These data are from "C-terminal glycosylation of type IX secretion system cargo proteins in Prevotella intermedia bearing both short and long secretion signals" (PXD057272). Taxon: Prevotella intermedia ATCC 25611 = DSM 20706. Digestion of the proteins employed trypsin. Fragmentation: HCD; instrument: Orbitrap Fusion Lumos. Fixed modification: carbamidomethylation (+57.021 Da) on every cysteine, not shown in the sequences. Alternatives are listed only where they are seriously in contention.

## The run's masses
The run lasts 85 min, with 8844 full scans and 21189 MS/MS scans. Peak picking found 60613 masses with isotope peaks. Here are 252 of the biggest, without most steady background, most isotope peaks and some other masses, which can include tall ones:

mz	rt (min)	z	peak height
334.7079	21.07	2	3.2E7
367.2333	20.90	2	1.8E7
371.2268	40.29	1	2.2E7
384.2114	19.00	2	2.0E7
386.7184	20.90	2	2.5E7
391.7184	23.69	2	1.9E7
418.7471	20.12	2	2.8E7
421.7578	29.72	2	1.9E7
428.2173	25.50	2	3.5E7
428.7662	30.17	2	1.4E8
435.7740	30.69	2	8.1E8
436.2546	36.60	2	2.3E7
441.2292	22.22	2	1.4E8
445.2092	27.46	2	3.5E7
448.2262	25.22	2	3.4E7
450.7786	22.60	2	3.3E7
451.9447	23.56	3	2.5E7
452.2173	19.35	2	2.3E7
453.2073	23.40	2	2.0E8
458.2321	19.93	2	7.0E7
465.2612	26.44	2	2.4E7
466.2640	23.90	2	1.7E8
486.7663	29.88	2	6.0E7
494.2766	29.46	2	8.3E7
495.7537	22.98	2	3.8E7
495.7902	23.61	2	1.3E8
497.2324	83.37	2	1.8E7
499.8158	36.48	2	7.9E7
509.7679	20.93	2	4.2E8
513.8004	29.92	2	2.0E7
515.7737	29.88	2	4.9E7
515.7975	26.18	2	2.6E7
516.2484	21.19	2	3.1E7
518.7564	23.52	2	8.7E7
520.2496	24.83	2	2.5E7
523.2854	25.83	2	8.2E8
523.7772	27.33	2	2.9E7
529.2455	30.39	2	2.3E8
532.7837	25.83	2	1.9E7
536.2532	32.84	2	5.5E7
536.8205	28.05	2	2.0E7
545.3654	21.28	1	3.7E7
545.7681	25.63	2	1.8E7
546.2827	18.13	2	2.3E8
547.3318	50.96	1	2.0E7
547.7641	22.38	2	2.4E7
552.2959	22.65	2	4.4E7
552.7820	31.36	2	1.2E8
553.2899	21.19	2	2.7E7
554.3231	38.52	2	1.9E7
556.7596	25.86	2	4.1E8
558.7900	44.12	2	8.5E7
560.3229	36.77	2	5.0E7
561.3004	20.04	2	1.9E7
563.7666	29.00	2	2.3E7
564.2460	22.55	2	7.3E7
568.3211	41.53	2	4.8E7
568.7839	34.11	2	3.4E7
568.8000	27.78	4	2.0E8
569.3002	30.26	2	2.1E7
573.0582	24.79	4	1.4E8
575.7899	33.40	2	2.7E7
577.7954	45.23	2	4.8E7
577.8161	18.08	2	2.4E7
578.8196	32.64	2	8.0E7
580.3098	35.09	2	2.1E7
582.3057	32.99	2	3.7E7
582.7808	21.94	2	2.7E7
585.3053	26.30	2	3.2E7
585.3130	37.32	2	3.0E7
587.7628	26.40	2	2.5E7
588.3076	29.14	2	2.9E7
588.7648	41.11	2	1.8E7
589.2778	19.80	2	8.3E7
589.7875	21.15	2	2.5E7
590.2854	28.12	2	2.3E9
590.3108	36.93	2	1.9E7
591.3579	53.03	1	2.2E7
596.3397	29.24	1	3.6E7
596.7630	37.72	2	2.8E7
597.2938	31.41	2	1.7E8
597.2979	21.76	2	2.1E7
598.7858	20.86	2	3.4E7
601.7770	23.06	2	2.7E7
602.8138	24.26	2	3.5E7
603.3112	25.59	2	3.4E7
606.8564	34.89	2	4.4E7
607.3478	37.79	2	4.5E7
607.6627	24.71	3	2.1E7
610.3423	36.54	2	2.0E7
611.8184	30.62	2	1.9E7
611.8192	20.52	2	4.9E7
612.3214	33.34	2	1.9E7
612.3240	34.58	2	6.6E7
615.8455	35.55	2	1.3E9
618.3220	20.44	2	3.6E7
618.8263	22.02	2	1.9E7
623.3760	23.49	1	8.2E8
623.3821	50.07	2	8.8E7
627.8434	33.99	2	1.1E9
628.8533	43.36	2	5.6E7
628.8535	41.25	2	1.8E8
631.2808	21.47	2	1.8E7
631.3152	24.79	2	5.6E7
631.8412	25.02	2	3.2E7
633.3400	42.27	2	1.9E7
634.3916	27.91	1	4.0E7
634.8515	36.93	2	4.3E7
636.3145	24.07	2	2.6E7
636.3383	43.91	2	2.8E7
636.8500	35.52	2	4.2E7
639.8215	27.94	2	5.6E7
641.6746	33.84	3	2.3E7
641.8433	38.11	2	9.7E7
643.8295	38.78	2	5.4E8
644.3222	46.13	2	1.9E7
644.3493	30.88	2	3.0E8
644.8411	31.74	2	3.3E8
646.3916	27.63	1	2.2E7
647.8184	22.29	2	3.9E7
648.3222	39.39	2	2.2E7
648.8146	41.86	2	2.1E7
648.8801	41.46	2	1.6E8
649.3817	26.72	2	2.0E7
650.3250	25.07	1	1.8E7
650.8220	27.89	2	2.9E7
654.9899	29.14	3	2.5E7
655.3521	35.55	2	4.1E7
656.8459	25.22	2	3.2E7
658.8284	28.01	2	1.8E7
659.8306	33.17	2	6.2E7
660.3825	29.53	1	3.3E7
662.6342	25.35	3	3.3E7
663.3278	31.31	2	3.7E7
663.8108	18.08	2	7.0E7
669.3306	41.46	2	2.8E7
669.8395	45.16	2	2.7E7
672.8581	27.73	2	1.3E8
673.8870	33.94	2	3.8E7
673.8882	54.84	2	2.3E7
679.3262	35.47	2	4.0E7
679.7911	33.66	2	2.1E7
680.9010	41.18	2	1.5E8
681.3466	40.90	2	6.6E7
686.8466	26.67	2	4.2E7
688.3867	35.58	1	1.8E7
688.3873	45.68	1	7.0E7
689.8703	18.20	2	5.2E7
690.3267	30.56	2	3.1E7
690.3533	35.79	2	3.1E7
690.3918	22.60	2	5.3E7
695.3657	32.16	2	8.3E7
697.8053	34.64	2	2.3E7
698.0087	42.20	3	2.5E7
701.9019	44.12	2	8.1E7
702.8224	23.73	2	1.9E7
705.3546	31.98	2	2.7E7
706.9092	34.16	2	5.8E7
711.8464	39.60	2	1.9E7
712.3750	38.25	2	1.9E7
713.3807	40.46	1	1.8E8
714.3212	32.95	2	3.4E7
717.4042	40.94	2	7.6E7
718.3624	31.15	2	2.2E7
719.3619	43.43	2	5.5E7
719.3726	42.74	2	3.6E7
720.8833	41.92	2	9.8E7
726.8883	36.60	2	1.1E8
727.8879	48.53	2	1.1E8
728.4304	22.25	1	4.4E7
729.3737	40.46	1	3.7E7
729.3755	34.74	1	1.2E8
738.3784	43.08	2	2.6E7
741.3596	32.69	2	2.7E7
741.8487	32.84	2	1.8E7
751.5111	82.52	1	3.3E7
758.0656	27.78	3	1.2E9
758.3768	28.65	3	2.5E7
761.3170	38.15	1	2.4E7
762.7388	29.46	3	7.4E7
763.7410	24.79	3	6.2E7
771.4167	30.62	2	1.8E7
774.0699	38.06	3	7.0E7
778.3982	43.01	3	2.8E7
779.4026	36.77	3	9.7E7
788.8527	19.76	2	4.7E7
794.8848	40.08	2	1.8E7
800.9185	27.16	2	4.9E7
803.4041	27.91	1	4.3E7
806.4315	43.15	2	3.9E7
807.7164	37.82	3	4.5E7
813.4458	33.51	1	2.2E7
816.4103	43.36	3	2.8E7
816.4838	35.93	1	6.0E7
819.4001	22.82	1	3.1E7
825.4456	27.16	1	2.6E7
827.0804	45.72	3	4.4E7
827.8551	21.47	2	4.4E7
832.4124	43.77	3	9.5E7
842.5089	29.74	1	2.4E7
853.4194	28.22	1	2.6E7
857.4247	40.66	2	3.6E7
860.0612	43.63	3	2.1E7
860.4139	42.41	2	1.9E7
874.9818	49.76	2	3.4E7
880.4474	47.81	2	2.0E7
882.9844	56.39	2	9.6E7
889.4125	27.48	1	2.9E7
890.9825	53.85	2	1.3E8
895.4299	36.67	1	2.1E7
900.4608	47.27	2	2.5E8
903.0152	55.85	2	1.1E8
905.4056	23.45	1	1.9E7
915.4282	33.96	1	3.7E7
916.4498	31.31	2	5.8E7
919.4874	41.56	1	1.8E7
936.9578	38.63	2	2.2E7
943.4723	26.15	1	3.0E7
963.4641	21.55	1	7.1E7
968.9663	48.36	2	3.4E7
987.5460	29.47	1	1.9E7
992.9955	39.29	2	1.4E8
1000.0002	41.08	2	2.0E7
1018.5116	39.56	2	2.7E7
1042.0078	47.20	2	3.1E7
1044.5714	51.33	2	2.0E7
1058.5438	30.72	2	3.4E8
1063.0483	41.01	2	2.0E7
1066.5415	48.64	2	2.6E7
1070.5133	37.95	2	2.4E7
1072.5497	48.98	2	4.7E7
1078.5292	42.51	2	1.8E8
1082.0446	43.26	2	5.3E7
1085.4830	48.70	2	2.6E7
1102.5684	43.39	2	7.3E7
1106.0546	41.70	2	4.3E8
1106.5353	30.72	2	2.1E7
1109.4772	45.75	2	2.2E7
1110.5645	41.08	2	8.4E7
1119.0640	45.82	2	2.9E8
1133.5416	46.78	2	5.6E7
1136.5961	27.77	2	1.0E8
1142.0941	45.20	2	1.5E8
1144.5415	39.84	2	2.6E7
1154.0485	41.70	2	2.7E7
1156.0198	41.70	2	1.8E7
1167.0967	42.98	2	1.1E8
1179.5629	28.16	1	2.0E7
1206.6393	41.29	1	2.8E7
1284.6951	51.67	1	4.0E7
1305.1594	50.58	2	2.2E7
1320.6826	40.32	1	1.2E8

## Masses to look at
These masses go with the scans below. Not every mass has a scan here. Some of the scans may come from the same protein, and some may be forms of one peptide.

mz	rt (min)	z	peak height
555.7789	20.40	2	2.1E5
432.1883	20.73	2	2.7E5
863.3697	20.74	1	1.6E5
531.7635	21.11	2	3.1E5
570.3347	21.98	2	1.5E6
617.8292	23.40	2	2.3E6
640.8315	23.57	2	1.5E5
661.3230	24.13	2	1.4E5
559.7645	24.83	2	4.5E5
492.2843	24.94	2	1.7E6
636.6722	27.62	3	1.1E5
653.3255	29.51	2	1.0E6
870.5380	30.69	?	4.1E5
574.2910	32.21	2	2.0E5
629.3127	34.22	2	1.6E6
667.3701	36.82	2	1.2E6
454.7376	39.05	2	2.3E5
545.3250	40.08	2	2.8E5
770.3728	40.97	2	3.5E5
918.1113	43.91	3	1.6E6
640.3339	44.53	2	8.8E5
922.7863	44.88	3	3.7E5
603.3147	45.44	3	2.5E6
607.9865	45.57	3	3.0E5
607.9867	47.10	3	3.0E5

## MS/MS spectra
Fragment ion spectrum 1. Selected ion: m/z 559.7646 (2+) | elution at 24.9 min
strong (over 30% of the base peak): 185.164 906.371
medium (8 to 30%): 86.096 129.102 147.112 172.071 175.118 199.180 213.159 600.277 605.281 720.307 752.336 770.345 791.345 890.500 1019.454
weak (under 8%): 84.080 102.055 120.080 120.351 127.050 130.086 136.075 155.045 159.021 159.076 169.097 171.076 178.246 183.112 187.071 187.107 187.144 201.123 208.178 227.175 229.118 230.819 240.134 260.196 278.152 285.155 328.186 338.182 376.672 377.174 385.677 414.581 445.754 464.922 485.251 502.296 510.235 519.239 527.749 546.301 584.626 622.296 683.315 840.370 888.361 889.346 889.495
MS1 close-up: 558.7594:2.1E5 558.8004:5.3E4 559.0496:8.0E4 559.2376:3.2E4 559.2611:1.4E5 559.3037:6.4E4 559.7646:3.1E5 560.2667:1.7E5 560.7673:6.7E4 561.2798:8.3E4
Call: VLDADGNQMR
Reliability: very strong
Identified fragments: y(8) at 906.371, a(2) at 185.164, Imm-L/I at 86.096, GN internal at 172.071, y(6) at 720.307, y(5) at 605.281, y(7) at 791.345, b(2) at 213.159, y(1) at 175.118, y(9) at 1019.454, b(3) at 328.186, LD internal at 229.118, DA internal at 187.071, DA-CO internal at 159.076, y(8)-H2O at 888.361, y(8)-NH3 at 889.346, y(9)++ at 510.235, LD-CO internal at 201.123

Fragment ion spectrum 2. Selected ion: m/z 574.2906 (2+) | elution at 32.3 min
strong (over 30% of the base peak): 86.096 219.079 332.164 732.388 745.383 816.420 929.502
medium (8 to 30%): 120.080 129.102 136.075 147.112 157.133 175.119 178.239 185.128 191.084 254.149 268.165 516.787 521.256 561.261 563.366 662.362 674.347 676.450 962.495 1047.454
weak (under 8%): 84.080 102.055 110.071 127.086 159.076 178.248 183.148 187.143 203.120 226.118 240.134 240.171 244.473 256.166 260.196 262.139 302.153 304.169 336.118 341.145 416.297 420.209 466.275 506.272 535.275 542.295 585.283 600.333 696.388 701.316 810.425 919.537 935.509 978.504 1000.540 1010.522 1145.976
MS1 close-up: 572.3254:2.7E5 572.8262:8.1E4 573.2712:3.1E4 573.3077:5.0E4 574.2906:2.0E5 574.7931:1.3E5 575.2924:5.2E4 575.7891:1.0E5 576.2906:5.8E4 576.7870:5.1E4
Call: M(+15.99)AIAALE(+14.02)NER
Reliability: weak
Other contenders: M(+15.99)AIAALENE(+14.02)R (weak)
Identified fragments under the best match: y(7) at 816.420, y(6) at 745.383, y(8) at 929.502, b(3) at 332.164, Imm-L/I at 86.096, b(2) at 219.079, a(2) at 191.084, AI internal at 185.128, y(5) at 674.347, y(1) at 175.119, y(4) at 561.261, b(3)-CH4SO at 268.165, AI-CO internal at 157.133, y(9) at 1000.540, parent-CH4SO++ at 542.295, a(3) at 304.169, Imm-E at 102.055, AIA internal at 256.166

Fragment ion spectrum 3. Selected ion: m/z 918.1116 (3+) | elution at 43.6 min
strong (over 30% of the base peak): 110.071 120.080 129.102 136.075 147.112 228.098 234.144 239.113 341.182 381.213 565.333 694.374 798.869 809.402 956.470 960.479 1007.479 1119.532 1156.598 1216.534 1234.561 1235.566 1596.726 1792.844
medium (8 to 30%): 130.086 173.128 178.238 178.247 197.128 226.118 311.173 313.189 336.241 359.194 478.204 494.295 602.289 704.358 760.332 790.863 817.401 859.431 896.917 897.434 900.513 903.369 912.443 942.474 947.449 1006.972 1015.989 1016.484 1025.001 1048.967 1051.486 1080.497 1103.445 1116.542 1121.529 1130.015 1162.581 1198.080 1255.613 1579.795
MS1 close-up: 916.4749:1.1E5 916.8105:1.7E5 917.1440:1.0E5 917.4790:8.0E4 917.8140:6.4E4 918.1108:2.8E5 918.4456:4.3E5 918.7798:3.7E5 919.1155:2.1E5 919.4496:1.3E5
Call: ASSLYTVHTPVPAGHDYFDEALFSK
Reliability: very strong
Identified fragments: y(14)++ at 798.869, y(2) at 234.144, y(3) at 381.213, y(1)-H2O at 129.102, b(11) at 1156.598, y(9) at 1119.532, y(6) at 694.374, b(3)-H2O at 228.098, b(9) at 960.479, y(7) at 809.402, Imm-F at 120.080, Imm-H at 110.071, HT internal at 239.113, y(14) at 1596.726, Imm-Y at 136.075, y(5) at 565.333, y(18)-H2O++ M+1 at 1007.479, y(8) at 956.470, y(16) at 1792.844, y(1) at 147.112, y(10) M+1 at 1235.566, y(10) at 1234.561, b(4)-H2O at 341.182, y(17)++ at 947.449, y(4) at 494.295, y(1)-NH3 at 130.086, y(18)++ M+1 at 1016.484, PV internal at 197.128, b(21)++ at 1130.015, b(8) at 859.431, b(9)-H2O at 942.474, parent-NH3+++ at 912.443, PAGHD internal at 478.204, b(4) at 359.194, PAG internal at 226.118, y(18)++ at 1015.989, y(18)-H2O++ at 1006.972, b(16)++ at 817.401, b(7)-H2O at 704.358

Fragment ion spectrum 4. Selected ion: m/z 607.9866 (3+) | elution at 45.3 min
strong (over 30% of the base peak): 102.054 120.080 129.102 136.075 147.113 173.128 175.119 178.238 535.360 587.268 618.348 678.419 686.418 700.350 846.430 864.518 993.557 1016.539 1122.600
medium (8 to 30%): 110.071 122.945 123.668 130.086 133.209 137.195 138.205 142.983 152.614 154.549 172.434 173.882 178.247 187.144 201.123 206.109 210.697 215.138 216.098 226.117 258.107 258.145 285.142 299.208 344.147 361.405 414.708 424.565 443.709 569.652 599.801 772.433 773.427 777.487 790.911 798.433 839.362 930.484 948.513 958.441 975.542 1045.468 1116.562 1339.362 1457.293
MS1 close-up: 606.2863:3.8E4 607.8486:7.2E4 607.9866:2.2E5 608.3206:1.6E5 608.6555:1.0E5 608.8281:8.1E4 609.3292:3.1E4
Call: DKDDIIEESVE(+14.02)FLKK
Reliability: strong
Identified fragments: y(1)-H2O at 129.102, b(5) at 587.268, y(8) at 993.557, y(5) at 678.419, b(6) at 700.350, y(9) at 1122.600, y(1) at 147.113, Imm-E at 102.054, Imm-F at 120.080, y(7) at 864.518, y(10)++ at 618.348, y(4) at 535.360, b(8) at 958.441, y(6) at 777.487, b(9) at 1045.468, b(2)-H2O at 226.117, y(8)-H2O at 975.542, DDI internal at 344.147, y(1)-NH3 at 130.086

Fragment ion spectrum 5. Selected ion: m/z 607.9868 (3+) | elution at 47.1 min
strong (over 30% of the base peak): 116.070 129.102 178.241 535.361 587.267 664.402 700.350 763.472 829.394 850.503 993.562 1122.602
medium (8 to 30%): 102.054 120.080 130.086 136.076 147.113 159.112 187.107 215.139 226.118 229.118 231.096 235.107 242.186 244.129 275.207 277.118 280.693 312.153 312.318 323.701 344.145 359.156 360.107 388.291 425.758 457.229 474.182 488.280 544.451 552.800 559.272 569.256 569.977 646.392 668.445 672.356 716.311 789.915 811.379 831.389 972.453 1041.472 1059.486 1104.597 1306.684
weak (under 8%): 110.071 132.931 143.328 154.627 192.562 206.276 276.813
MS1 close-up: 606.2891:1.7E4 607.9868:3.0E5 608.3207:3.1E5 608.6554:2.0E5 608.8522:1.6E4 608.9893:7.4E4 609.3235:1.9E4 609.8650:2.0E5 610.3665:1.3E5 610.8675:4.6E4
The same precursor as scan 4, but 2 min later. A modification may sit on another residue here, which would move the fragments between the two sites. Recurring here: that scan's b(5), b(6), y(1), y(4), y(8) and y(9).
Call: DKDDIIEE(+14.02)SVEFLKK
Reliability: strong
Identified fragments: b(5) at 587.267, y(7) at 850.503, y(1)-H2O at 129.102, y(8) at 993.562, y(5) at 664.402, y(9) at 1122.602, b(7) at 829.394, b(6) at 700.350, y(6) at 763.472, y(4) at 535.361, DDI internal at 344.145, Imm-E at 102.054, y(2) at 275.207, b(4) at 474.182, Imm-F at 120.080, a(5) at 559.272, a(6) at 672.356, b(3) at 359.156, y(1) at 147.113, y(1)-NH3 at 130.086, b(8) at 972.453, b(2)-H2O at 226.118, y(3) at 388.291, y(8)-H2O++ at 488.280, DDII internal at 457.229, b(9)-H2O at 1041.472, y(9)-H2O++ at 552.800, y(13)++ at 789.915, LK internal at 242.186, y(5)-H2O at 646.392, DI internal at 229.118, b(5)-H2O at 569.256, b(9) at 1059.486, y(5)-H2O++ at 323.701, b(7)-H2O at 811.379, y(7)++ at 425.758, b(2) at 244.129, SV-CO internal at 159.112, y(9)-H2O at 1104.597, SV internal at 187.107, E(+14.02)S internal at 231.096, EF internal at 277.118

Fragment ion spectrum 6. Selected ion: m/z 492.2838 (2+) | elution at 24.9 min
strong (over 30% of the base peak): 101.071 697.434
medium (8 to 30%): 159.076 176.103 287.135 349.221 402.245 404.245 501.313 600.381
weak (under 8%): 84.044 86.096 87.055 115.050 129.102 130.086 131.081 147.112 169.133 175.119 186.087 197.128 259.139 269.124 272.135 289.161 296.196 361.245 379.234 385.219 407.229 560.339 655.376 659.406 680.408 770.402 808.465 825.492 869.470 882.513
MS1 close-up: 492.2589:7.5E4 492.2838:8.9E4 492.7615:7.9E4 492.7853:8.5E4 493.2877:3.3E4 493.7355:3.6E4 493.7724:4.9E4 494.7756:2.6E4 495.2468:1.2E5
Call: TGQPVVINR
Reliability: very strong
Identified fragments: y(6) at 697.434, Imm-Q at 101.071, y(4) at 501.313, y(6)++ at 349.221, b(2) at 159.076, b(3) at 287.135, y(3) at 402.245, y(5) at 600.381, Imm-Q-NH3 at 84.044, PV-CO internal at 169.133, PV internal at 197.128, y(2) at 289.161, GQ internal at 186.087, y(1) at 175.119, a(2) at 131.081, PVV internal at 296.196, y(6)-NH3 at 680.408, a(3) at 259.139, Imm-N at 87.055, y(7)-NH3 at 808.465, y(2)-NH3 at 272.135, y(3)-NH3 at 385.219, y(7) at 825.492, y(8) at 882.513, b(3)-H2O at 269.124, Imm-L/I at 86.096

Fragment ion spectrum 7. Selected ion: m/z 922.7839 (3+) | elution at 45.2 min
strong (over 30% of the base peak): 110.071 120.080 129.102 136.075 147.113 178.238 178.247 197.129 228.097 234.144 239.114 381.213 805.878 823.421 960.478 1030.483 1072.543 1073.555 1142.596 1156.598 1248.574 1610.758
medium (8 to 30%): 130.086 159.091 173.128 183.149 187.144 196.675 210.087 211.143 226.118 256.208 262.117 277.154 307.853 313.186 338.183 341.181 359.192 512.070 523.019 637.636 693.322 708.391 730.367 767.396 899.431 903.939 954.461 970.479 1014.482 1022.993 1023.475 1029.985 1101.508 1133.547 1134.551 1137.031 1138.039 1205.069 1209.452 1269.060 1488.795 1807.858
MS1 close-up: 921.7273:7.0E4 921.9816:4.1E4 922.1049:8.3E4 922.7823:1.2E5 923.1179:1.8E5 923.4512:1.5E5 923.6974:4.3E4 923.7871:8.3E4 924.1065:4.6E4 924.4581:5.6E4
Relative to scan 3, this peptide measures about 14.02 Da heavier. Recurring here: scan 3's b(4), b(9), b(11), y(1), y(2) and y(3). Shifted by that mass, divided by the ion's charge: scan 3's b(21)++ to 1137.031, y(6) to 708.391, y(7) to 823.421, y(8) to 970.479, y(9) to 1133.547.
Call: ASSLYTVHTPVPAGHDYFDE(+14.02)ALFSK
Reliability: strong
Identified fragments: y(14)++ at 805.878, y(2) at 234.144, y(1)-H2O at 129.102, b(9) at 960.478, y(3) at 381.213, Imm-H at 110.071, y(1) at 147.113, Imm-F at 120.080, b(3)-H2O at 228.097, Imm-Y at 136.075, b(11) at 1156.598, HT internal at 239.114, b(19)++ M+1 at 1030.483, y(10) at 1248.574, y(14) at 1610.758, PV internal at 197.129, y(7) at 823.421, y(18)-NH3++ at 1014.482, y(16)++ at 903.939, y(18)++ at 1022.993, y(11)++ at 693.322, b(19)++ at 1029.985, y(9) M+1 at 1134.551, y(17)++ at 954.461, y(8) at 970.479, b(21)++ at 1137.031, PAG internal at 226.118, b(20)++ at 1101.508, y(9) at 1133.547, b(4)-H2O at 341.181, y(6) at 708.391, TVH internal at 338.183, LY internal at 277.154, y(1)-NH3 at 130.086, b(4) at 359.192

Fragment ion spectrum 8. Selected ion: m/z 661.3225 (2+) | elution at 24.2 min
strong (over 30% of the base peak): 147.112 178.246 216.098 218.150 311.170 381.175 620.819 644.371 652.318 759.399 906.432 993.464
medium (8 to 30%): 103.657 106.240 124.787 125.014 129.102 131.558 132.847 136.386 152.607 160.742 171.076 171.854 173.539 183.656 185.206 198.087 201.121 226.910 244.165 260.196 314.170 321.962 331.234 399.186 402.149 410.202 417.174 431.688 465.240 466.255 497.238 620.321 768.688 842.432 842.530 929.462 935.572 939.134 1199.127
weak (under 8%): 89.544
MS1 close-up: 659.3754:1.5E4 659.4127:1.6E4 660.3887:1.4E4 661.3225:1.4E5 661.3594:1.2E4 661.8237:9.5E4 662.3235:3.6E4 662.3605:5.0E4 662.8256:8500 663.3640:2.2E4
Call: QSLSM(+15.99)DGQQIAK
Reliability: very strong
Identified fragments: y(7) at 759.399, y(9) at 993.464, parent-H2O++ at 652.318, y(2) at 218.150, y(8) at 906.432, y(6) at 644.371, b(3)-H2O at 311.170, y(1) at 147.112, b(2) at 216.098, y(9)-CH4SO at 929.462, y(9)++ at 497.238, y(3) at 331.234, b(4)-NH3 at 399.186, y(9)-CH4SO++ at 465.240, y(8)-CH4SO at 842.432, y(1)-H2O at 129.102, b(2)-H2O at 198.087, y(2)-NH3 at 201.121

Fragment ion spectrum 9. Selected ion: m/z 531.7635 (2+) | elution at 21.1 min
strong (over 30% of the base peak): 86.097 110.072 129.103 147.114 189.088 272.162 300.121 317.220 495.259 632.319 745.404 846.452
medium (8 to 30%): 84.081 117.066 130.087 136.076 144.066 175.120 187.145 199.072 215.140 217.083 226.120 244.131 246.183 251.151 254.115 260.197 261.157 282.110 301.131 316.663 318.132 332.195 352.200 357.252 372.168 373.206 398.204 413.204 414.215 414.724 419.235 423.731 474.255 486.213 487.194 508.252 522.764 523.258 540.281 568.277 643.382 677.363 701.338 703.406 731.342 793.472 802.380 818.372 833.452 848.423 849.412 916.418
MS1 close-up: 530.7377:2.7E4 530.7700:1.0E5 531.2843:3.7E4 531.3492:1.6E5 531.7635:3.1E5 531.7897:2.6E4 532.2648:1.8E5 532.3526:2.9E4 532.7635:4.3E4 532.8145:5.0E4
Call: DTTIHYANK
Reliability: very strong
Identified fragments: y(1)-H2O at 129.103, y(5) at 632.319, b(3)-H2O at 300.121, a(2) at 189.088, y(4) at 495.259, y(1) at 147.114, y(7) at 846.452, Imm-L/I at 86.097, y(6) at 745.404, Imm-H at 110.072, Imm-K-NH3 at 84.081, TI-CO internal at 187.145, Imm-Y at 136.076, b(2) at 217.083, y(5)++ at 316.663, y(2) at 261.157, y(1)-NH3 at 130.087, HY internal at 301.131, b(2)-H2O at 199.072, y(3) at 332.195, y(7)++ at 423.731, parent-H2O++ at 522.764, b(5) at 568.277, b(6) at 731.342, b(3) at 318.132, TI internal at 215.140, TIH internal at 352.200, parent-NH3++ at 523.258, y(2)-NH3 at 244.131, HYAN internal at 486.213, y(8)++ at 474.255, b(7) at 802.380, b(4)-H2O at 413.204, a(5) at 540.281, y(7)-H2O++ at 414.724, b(8) at 916.418, y(6)++ at 373.206, IH internal at 251.151, IHY internal at 414.215, HYA internal at 372.168

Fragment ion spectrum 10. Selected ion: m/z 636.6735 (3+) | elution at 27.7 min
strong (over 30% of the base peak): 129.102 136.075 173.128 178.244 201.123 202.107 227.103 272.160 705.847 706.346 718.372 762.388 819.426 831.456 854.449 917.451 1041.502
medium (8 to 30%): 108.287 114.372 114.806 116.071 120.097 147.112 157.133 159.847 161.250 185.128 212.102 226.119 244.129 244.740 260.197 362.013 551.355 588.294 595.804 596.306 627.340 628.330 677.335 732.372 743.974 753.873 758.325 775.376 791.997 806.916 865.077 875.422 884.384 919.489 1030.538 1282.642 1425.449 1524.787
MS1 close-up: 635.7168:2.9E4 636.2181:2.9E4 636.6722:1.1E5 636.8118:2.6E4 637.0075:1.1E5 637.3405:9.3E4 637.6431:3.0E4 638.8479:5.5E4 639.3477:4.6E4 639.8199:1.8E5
Call: unidentified

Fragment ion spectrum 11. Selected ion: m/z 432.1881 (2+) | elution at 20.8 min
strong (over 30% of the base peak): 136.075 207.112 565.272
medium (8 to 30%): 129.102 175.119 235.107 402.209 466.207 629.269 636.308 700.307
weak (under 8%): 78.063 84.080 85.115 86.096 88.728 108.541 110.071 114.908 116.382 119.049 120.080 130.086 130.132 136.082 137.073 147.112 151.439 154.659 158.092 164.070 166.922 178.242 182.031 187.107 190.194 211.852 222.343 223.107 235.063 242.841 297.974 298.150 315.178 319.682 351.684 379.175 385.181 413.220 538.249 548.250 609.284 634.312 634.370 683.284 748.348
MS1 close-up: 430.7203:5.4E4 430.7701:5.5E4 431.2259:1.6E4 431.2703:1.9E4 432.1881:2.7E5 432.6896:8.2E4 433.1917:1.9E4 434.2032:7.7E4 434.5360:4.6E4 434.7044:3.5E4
Call: YAYSGM(+15.99)R
Reliability: very strong
Identified fragments: Imm-Y at 136.075, y(5)-CH4SO at 565.272, a(2) at 207.112, y(6)-CH4SO at 636.308, y(5) at 629.269, y(4)-CH4SO at 402.209, b(2) at 235.107, y(4) at 466.207, y(1) at 175.119, y(6) at 700.307, y(3) at 379.175, y(3)-CH4SO at 315.178, y(1)-NH3 at 158.092, y(6)-NH3 at 683.284

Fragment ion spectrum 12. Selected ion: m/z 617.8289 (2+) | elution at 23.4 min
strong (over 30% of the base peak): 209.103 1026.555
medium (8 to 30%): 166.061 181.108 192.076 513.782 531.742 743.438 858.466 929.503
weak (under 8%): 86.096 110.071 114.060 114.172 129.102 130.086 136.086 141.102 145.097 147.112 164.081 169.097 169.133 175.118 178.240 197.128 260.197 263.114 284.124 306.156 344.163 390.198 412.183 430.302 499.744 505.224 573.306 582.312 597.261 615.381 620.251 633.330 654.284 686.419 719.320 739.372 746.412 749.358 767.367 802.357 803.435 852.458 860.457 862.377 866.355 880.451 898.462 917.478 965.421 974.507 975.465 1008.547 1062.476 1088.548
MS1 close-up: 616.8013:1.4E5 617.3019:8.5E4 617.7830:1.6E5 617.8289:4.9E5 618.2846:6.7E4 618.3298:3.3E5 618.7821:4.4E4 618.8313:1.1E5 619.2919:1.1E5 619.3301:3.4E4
Call: AHPADGAGQGLIK
Reliability: very strong
Identified fragments: y(11) at 1026.555, b(2) at 209.103, a(2) at 181.108, y(11)++ at 513.782, y(8) at 743.438, y(9) at 858.466, y(10) at 929.503, y(6) at 615.381, y(1) at 147.112, y(12)++ at 582.312, y(12)-H2O++ at 573.306, y(1)-H2O at 129.102, b(11) at 975.465, y(2) at 260.197, y(11)-H2O at 1008.547, Imm-H at 110.071, y(4) at 430.302, PAD internal at 284.124, PA internal at 169.097, PA-CO internal at 141.102, Imm-L/I at 86.096, PADGA internal at 412.183, b(10) at 862.377, y(1)-NH3 at 130.086, b(3) at 306.156, y(7) at 686.419, b(12) at 1088.548
Likely co-fragmented peptide: ATPVM(+15.99)VDDNEK (2+, m/z 617.78): y(3) at 390.198, y(4) at 505.224, y(5) at 620.251, y(6) at 719.320, y(7) at 866.355, y(8) at 965.421, y(9) at 1062.476

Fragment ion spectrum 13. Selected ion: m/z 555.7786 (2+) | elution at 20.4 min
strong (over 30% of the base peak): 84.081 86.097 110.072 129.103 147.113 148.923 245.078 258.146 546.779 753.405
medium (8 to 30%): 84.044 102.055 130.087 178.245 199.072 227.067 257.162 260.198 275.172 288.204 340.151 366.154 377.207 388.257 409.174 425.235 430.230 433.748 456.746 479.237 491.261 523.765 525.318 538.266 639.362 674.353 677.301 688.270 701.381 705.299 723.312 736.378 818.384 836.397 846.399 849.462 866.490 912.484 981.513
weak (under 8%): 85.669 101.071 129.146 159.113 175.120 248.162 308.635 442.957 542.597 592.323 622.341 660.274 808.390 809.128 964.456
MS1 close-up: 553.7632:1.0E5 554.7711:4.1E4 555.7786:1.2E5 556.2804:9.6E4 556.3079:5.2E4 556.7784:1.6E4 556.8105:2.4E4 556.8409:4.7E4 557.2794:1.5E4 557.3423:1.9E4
Call: EDLNNHLQK
Reliability: very strong
Identified fragments: y(1)-H2O at 129.103, parent-H2O++ at 546.779, y(1) at 147.113, Imm-L/I at 86.097, b(2) at 245.078, y(6) at 753.405, Imm-K-NH3 at 84.081, y(2)-NH3 at 258.146, Imm-H at 110.072, y(5) at 639.362, y(1)-NH3 at 130.087, b(6)-H2O at 705.299, y(4) at 525.318, y(2) at 275.172, y(7)++ at 433.748, a(1) at 102.055, b(7)-H2O at 818.384, y(2)-H2O at 257.162, y(3) at 388.257, y(7) at 866.490, b(6) at 723.312, b(2)-H2O at 227.067, y(7)-NH3++ at 425.235, y(6)-NH3 at 736.378, y(8)++ at 491.261, Imm-E-H2O at 84.044, b(7) at 836.397, y(7)-NH3 at 849.462, b(3)-H2O at 340.151, LNNH internal at 479.237, y(8) at 981.513, NNH internal at 366.154, y(6)++ at 377.207, y(5)-NH3 at 622.341, b(8) at 964.456, Imm-Q at 101.071

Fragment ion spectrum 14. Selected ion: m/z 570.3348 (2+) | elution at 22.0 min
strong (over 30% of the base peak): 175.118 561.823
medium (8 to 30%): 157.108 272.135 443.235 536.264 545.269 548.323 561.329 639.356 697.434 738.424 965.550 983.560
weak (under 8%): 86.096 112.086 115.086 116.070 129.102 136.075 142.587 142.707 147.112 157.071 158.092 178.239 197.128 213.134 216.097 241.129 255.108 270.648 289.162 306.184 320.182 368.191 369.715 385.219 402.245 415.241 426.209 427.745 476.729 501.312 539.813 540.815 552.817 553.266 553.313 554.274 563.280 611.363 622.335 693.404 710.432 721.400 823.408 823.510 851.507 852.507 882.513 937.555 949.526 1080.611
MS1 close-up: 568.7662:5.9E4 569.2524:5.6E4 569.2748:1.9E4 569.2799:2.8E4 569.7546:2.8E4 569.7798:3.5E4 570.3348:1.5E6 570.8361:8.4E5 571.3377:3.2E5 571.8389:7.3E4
Against scan 6, the neutral mass is about 156.10 Da heavier. Recurring here: that scan's y(1), y(2), y(3), y(4), y(6) and y(8). Shifted by that mass: scan 6's b(3) to 443.235 (b(4) here).
Call: RTGQPVVINR
Reliability: very strong
Identified fragments: parent-NH3++ at 561.823, y(1) at 175.118, parent-H2O++ at 561.329, b(9) at 965.550, b(7) at 738.424, y(9) at 983.560, y(6) at 697.434, b(6) at 639.356, y(2)-NH3 at 272.135, b(4) at 443.235, y(1)-H2O at 157.108, y(8) at 882.513, a(8) at 823.510, Imm-R-NH3 at 112.086, b(8) at 851.507, y(3)-NH3 at 385.219, b(6)++ at 320.182, b(4)-NH3 at 426.209, a(9) at 937.555, a(7) at 710.432, Imm-L/I at 86.096, a(6) at 611.363, y(1)-NH3 at 158.092, y(4) at 501.312, a(4) at 415.241, b(7)-NH3 at 721.400, b(5)++ at 270.648, b(7)++ at 369.715, b(6)-NH3 at 622.335, y(3) at 402.245, b(2)-NH3 at 241.129, y(2) at 289.162, PV internal at 197.128

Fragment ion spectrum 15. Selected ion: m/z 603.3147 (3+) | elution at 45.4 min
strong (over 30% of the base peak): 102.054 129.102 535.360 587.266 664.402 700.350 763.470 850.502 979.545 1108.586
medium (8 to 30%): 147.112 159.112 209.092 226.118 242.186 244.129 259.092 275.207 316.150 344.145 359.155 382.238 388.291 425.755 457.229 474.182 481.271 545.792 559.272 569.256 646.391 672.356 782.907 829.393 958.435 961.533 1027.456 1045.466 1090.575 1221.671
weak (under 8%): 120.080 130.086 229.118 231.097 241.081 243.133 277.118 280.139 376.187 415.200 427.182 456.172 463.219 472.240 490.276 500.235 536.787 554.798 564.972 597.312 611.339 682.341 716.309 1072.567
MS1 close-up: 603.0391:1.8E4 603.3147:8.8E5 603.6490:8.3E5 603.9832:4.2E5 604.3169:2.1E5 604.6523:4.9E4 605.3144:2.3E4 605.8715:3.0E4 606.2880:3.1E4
Relative to scan 4, this peptide measures about 14.02 Da lighter. Shared peaks include that scan's b(5), b(6), b(8), b(9), y(1) and y(4). Moved by the same mass: scan 4's y(5) to 664.402, y(6) to 763.470, y(7) to 850.502, y(8) to 979.545, y(9) to 1108.586.
Call: DKDDIIEESVEFLKK
Reliability: very strong
Identified fragments: b(5) at 587.266, y(5) at 664.402, y(7) at 850.502, y(9) at 1108.586, y(1)-H2O at 129.102, y(8) at 979.545, b(6) at 700.350, Imm-E at 102.054, y(6) at 763.470, y(4) at 535.360, b(7) at 829.393, b(4) at 474.182, y(2) at 275.207, DDI internal at 344.145, y(13)++ at 782.907, y(9)-H2O++ at 545.792, b(2)-H2O at 226.118, y(9)-H2O at 1090.575, b(9)-H2O at 1027.456, y(1) at 147.112, y(3) at 388.291, y(8)-H2O++ at 481.271, b(9) at 1045.466, a(5) at 559.272, b(5)-H2O at 569.256, b(3) at 359.155, EE internal at 259.092, b(8) at 958.435, y(8)-H2O at 961.533, a(6) at 672.356, y(5)-H2O at 646.391, y(10) at 1221.671, y(7)++ at 425.755, ESV internal at 316.150, LK internal at 242.186, DDII internal at 457.229, y(6)++ at 382.238, b(2) at 244.129, IE internal at 243.133, y(10)++ at 611.339, y(8)++ at 490.276, EE-H2O internal at 241.081, parent-H2O+++ at 597.312, y(9)++ at 554.798, KDDI internal at 472.240, DI internal at 229.118, b(4)-H2O at 456.172, b(7)++ at 415.200, Imm-F at 120.080, EF internal at 277.118, SVEF internal at 463.219, y(1)-NH3 at 130.086, EE-CO internal at 231.097, y(14)+++ at 564.972, VEF internal at 376.187, b(6)-H2O at 682.341

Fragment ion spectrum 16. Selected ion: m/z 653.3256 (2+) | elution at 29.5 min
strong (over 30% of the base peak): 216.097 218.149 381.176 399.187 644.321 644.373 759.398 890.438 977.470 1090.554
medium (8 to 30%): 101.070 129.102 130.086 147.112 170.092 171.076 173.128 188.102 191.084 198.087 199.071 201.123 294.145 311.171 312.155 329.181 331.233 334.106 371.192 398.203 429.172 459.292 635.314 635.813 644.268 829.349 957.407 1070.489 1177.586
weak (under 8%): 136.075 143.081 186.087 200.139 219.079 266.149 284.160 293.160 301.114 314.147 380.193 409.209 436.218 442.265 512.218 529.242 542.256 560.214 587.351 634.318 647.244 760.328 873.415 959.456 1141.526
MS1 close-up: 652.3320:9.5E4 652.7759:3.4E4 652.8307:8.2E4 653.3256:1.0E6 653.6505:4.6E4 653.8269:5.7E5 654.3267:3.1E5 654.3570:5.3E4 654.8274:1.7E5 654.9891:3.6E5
Compared with scan 8, this peptide measures about 15.99 Da lighter. Shared peaks include that scan's b(2), y(1), y(2), y(3), y(6) and y(7). Shifted by that mass: that scan's y(8) to 890.438, y(9) to 977.470.
Call: QSLSMDGQQIAK
Reliability: very strong
Identified fragments: y(9) at 977.470, y(7) at 759.398, parent-H2O++ at 644.321, y(8) at 890.438, y(6) at 644.373, y(2) at 218.149, y(10) at 1090.554, b(4)-NH3 at 399.187, b(2) at 216.097, b(2)-H2O at 198.087, y(1) at 147.112, b(9)-H2O at 957.407, b(3)-H2O at 311.171, y(1)-H2O at 129.102, y(11) at 1177.586, b(3) at 329.181, a(2) at 188.102, y(3) at 331.233, a(1) at 101.070, b(3)-NH3 at 312.155, y(4) at 459.292, b(6)-H2O at 644.268, SMD internal at 334.106, b(10)-H2O at 1070.489, b(8)-H2O at 829.349, DGQQ internal at 429.172, b(4)-H2O at 398.203, y(1)-NH3 at 130.086, y(2)-NH3 at 201.123, b(2)-NH3 at 199.071, SM-CO internal at 191.084, SM internal at 219.079, GQQ internal at 314.147, y(4)-NH3 at 442.265, y(9)-H2O at 959.456, y(2)-H2O at 200.139, b(5)-H2O at 529.242, y(5) at 587.351, b(11)-H2O at 1141.526, y(8)-NH3 at 873.415, GQ internal at 186.087, DGQ internal at 301.114

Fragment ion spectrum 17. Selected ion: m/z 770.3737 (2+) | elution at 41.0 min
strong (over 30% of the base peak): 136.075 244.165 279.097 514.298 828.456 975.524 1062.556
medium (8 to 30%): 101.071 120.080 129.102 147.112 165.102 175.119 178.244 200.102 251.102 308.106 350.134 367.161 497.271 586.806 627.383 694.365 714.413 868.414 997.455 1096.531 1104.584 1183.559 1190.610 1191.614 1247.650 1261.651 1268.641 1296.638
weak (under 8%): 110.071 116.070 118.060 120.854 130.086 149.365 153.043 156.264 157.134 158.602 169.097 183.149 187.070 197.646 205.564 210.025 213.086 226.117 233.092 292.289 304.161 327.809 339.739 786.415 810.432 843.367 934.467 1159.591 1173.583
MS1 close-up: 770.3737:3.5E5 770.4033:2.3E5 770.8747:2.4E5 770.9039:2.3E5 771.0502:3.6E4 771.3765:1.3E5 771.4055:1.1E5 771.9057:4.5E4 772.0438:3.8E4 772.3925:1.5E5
Call: YDAQSFNSLPIER
Reliability: very strong
Identified fragments: y(9) at 1062.556, y(4) at 514.298, y(7) at 828.456, y(8) at 975.524, b(2) at 279.097, Imm-Y at 136.075, y(6) at 714.413, Imm-F at 120.080, y(1) at 175.119, y(4)-NH3 at 497.271, b(3) at 350.134, a(2) at 251.102, y(5) at 627.383, AQ internal at 200.102, y(11) at 1261.651, y(10)-H2O++ at 586.806, y(10) M+1 at 1191.614, y(10) at 1190.610, Imm-Q at 101.071, y(2) at 304.161, y(10)-NH3 at 1173.583, DA internal at 187.070

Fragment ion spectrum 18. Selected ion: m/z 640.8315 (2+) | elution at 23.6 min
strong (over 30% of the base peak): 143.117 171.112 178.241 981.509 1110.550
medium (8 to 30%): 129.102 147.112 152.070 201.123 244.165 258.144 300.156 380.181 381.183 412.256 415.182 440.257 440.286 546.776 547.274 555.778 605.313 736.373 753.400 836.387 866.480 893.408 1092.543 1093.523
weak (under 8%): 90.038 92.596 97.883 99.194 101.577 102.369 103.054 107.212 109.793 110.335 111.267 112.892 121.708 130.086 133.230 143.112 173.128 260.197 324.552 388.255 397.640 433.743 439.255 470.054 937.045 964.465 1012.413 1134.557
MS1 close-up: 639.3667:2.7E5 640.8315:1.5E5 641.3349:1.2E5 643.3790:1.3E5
Compared with scan 13, this peptide measures about 170.11 Da heavier. Recurring here: that scan's y(1), y(3), y(6), y(7), y(7)++ and y(8). Moved by the same mass: that scan's b(2) to 415.182 (b(4) here), b(6) to 893.408 (b(8) here), b(8) to 1134.557 (b(10) here).
Call: AVEDLNNHLQK
Reliability: very strong
Identified fragments: a(2) at 143.117, b(2) at 171.112, y(9) at 1110.550, y(8) at 981.509, y(6) at 753.400, y(7) at 866.480, y(9)++ at 555.778, y(9)-H2O++ M+1 at 547.274, y(1) at 147.112, y(9)-H2O++ at 546.776, y(10)++ at 605.313, y(9)-H2O at 1092.543, b(4) at 415.182, b(8) at 893.408, y(2)-NH3 at 258.144, y(1)-H2O at 129.102, y(6)-NH3 at 736.373, y(9)-NH3 at 1093.523, b(3) at 300.156, y(3) at 388.255, b(10) at 1134.557, y(7)++ at 433.743, y(1)-NH3 at 130.086

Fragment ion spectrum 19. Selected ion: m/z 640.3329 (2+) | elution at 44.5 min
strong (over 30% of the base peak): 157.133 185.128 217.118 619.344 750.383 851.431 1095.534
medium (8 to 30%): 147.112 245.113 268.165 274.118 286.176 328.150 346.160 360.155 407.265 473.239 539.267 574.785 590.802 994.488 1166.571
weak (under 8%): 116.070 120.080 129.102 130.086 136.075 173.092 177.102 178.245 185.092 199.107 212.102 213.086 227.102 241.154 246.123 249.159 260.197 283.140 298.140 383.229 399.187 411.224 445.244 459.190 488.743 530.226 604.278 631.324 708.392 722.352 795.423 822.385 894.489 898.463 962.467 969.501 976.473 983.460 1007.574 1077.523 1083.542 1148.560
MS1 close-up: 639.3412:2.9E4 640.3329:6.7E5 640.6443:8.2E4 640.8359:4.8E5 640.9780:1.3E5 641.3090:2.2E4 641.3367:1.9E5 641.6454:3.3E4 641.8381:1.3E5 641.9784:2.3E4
Call: IATE(+14.02)TMPDFIK
Reliability: strong
Identified fragments: y(5) at 619.344, y(7) at 851.431, y(9) at 1095.534, b(2) at 185.128, a(2) at 157.133, y(6) at 750.383, TE(+14.02)-CO internal at 217.118, y(8) at 994.488, y(10) at 1166.571, TE(+14.02) internal at 245.113, PDF internal at 360.155, y(1) at 147.112, y(3) at 407.265, y(9)-H2O++ at 539.267, b(3) at 286.176, y(10)-H2O++ at 574.785, b(3)-H2O at 268.165, PDFI internal at 473.239, TE(+14.02)T internal at 346.160, TE(+14.02)T-H2O internal at 328.150, y(1)-H2O at 129.102, Imm-F at 120.080, TE(+14.02)-H2O internal at 227.102, y(1)-NH3 at 130.086, AT internal at 173.092, y(2) at 260.197, y(8)-H2O++ at 488.743, y(10)-H2O at 1148.560, y(9)-H2O at 1077.523, PD-CO internal at 185.092, parent-H2O++ at 631.324, PD internal at 213.086, y(8)-H2O at 976.473, b(4)-H2O at 411.224

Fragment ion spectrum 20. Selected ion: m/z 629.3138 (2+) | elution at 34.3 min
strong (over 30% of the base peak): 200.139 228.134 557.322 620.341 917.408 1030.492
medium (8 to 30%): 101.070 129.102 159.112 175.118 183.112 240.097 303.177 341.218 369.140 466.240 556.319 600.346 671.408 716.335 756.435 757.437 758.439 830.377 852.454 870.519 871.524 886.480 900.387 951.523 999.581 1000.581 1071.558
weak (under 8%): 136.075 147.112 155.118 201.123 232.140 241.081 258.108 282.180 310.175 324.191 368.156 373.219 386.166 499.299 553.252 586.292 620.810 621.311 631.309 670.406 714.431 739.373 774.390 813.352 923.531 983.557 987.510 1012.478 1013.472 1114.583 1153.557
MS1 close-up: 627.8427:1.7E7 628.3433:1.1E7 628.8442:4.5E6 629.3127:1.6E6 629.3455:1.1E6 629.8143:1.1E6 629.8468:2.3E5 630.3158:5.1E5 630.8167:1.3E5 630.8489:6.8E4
Call: NLLSNSYYAGR
Reliability: very strong
Identified fragments: a(2) at 200.139, y(8) at 917.408, y(9) at 1030.492, b(2) at 228.134, b(3) at 341.218, y(7) at 830.377, y(6) at 716.335, y(4) at 466.240, LS-H2O internal at 183.112, y(3) at 303.177, y(8)-NH3 at 900.387, y(1) at 175.118, y(9)-NH3 at 1013.472, Imm-Y at 136.075, LS internal at 201.123, y(7)-NH3 at 813.352, y(2) at 232.140, y(9)-H2O at 1012.478, b(3)-NH3 at 324.191

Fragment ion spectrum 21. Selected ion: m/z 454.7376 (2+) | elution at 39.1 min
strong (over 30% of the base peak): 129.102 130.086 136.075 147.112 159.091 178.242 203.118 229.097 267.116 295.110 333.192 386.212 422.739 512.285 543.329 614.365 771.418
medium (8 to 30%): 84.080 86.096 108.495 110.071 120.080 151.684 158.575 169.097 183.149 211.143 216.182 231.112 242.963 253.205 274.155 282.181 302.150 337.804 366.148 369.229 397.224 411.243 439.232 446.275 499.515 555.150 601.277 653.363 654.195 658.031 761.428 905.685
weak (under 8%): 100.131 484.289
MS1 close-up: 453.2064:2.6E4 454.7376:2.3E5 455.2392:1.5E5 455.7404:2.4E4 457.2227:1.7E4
Call: M(+15.99)FAPLWK
Reliability: very strong
Identified fragments: y(2) at 333.192, y(4) at 543.329, y(1) at 147.112, a(2) at 267.116, y(1)-H2O at 129.102, parent-CH4SO++ at 422.739, Imm-W at 159.091, y(1)-NH3 at 130.086, y(5) at 614.365, b(5)-CH4SO at 512.285, b(2) at 295.110, b(3) at 366.148, b(3)-CH4SO at 302.150, b(2)-CH4SO at 231.112, Imm-L/I at 86.096, Imm-K-NH3 at 84.080, PL internal at 211.143, Imm-F at 120.080, PLW internal at 397.224, y(3) at 446.275, PL-CO internal at 183.149, AP internal at 169.097, APL internal at 282.181, y(6) at 761.428

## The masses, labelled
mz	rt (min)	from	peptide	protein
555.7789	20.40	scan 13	EDLNNHLQK	Alkaline phosphatase family protein (A0A2D3LN45)
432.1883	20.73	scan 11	YAYSGM(+15.99)R	Uncharacterized protein (A0A2D3LI16)
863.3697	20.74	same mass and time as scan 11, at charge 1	YAYSGM(+15.99)R	Uncharacterized protein (A0A2D3LI16)
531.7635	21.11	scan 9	DTTIHYANK	Outer membrane protein beta-barrel domain-containing protein (A0AAD1F828)
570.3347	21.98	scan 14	RTGQPVVINR	Uncharacterized protein (A0A2D3LI16)
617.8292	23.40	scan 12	AHPADGAGQGLIK	DUF3417 domain-containing protein (A0A2G9IGR4)
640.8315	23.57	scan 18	AVEDLNNHLQK	Alkaline phosphatase family protein (A0A2D3LN45)
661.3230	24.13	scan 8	QSLSM(+15.99)DGQQIAK	DUF3417 domain-containing protein (A0A2G9IGR4)
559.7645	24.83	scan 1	VLDADGNQMR	DUF3417 domain-containing protein (A0A2G9IGR4)
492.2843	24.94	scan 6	TGQPVVINR	Uncharacterized protein (A0A2D3LI16)
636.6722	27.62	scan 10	unassigned	-
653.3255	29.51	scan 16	QSLSMDGQQIAK	DUF3417 domain-containing protein (A0A2G9IGR4)
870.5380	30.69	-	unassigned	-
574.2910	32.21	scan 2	M(+15.99)AIAALE(+14.02)NER (site uncertain)	Alkaline phosphatase family protein (A0A2D3LN45)
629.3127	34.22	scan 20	NLLSNSYYAGR	a variant or close relative of Uncharacterized protein (A0A2D3LI16)
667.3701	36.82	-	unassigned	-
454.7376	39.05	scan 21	M(+15.99)FAPLWK	DUF3417 domain-containing protein (A0A2G9IGR4)
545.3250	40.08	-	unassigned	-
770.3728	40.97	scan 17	YDAQSFNSLPIER	DUF3417 domain-containing protein (A0A2G9IGR4)
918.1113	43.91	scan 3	ASSLYTVHTPVPAGHDYFDEALFSK	DUF3417 domain-containing protein (A0A2G9IGR4)
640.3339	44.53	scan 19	IATE(+14.02)TMPDFIK	Alkaline phosphatase family protein (A0A2D3LN45)
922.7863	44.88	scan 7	ASSLYTVHTPVPAGHDYFDE(+14.02)ALFSK	DUF3417 domain-containing protein (A0A2G9IGR4)
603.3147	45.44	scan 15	DKDDIIEESVEFLKK	Alkaline phosphatase family protein (A0A2D3LN45)
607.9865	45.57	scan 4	DKDDIIEESVE(+14.02)FLKK	Alkaline phosphatase family protein (A0A2D3LN45)
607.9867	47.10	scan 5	DKDDIIEE(+14.02)SVEFLKK	Alkaline phosphatase family protein (A0A2D3LN45)

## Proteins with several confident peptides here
- Scans 1, 3, 7, 8, 12, 16, 17 and 21: 6 peptides of DUF3417 domain-containing protein (CUC04_05955, A0A2G9IGR4). These scans cover residues 162-196, 308-332, 390-396 and 543-555 of its 852 residues.
- Scans 2, 4, 5, 13, 15, 18 and 19: 5 peptides of Alkaline phosphatase family protein (CTM46_10870, A0A2D3LN45). These scans cover residues 221-230, 320-330, 358-372 and 385-395 of its 488 residues.
- Scans 6, 11, 14 and 20: 4 peptides of Uncharacterized protein (CTM46_01510, A0A2D3LI16) or of its close relatives.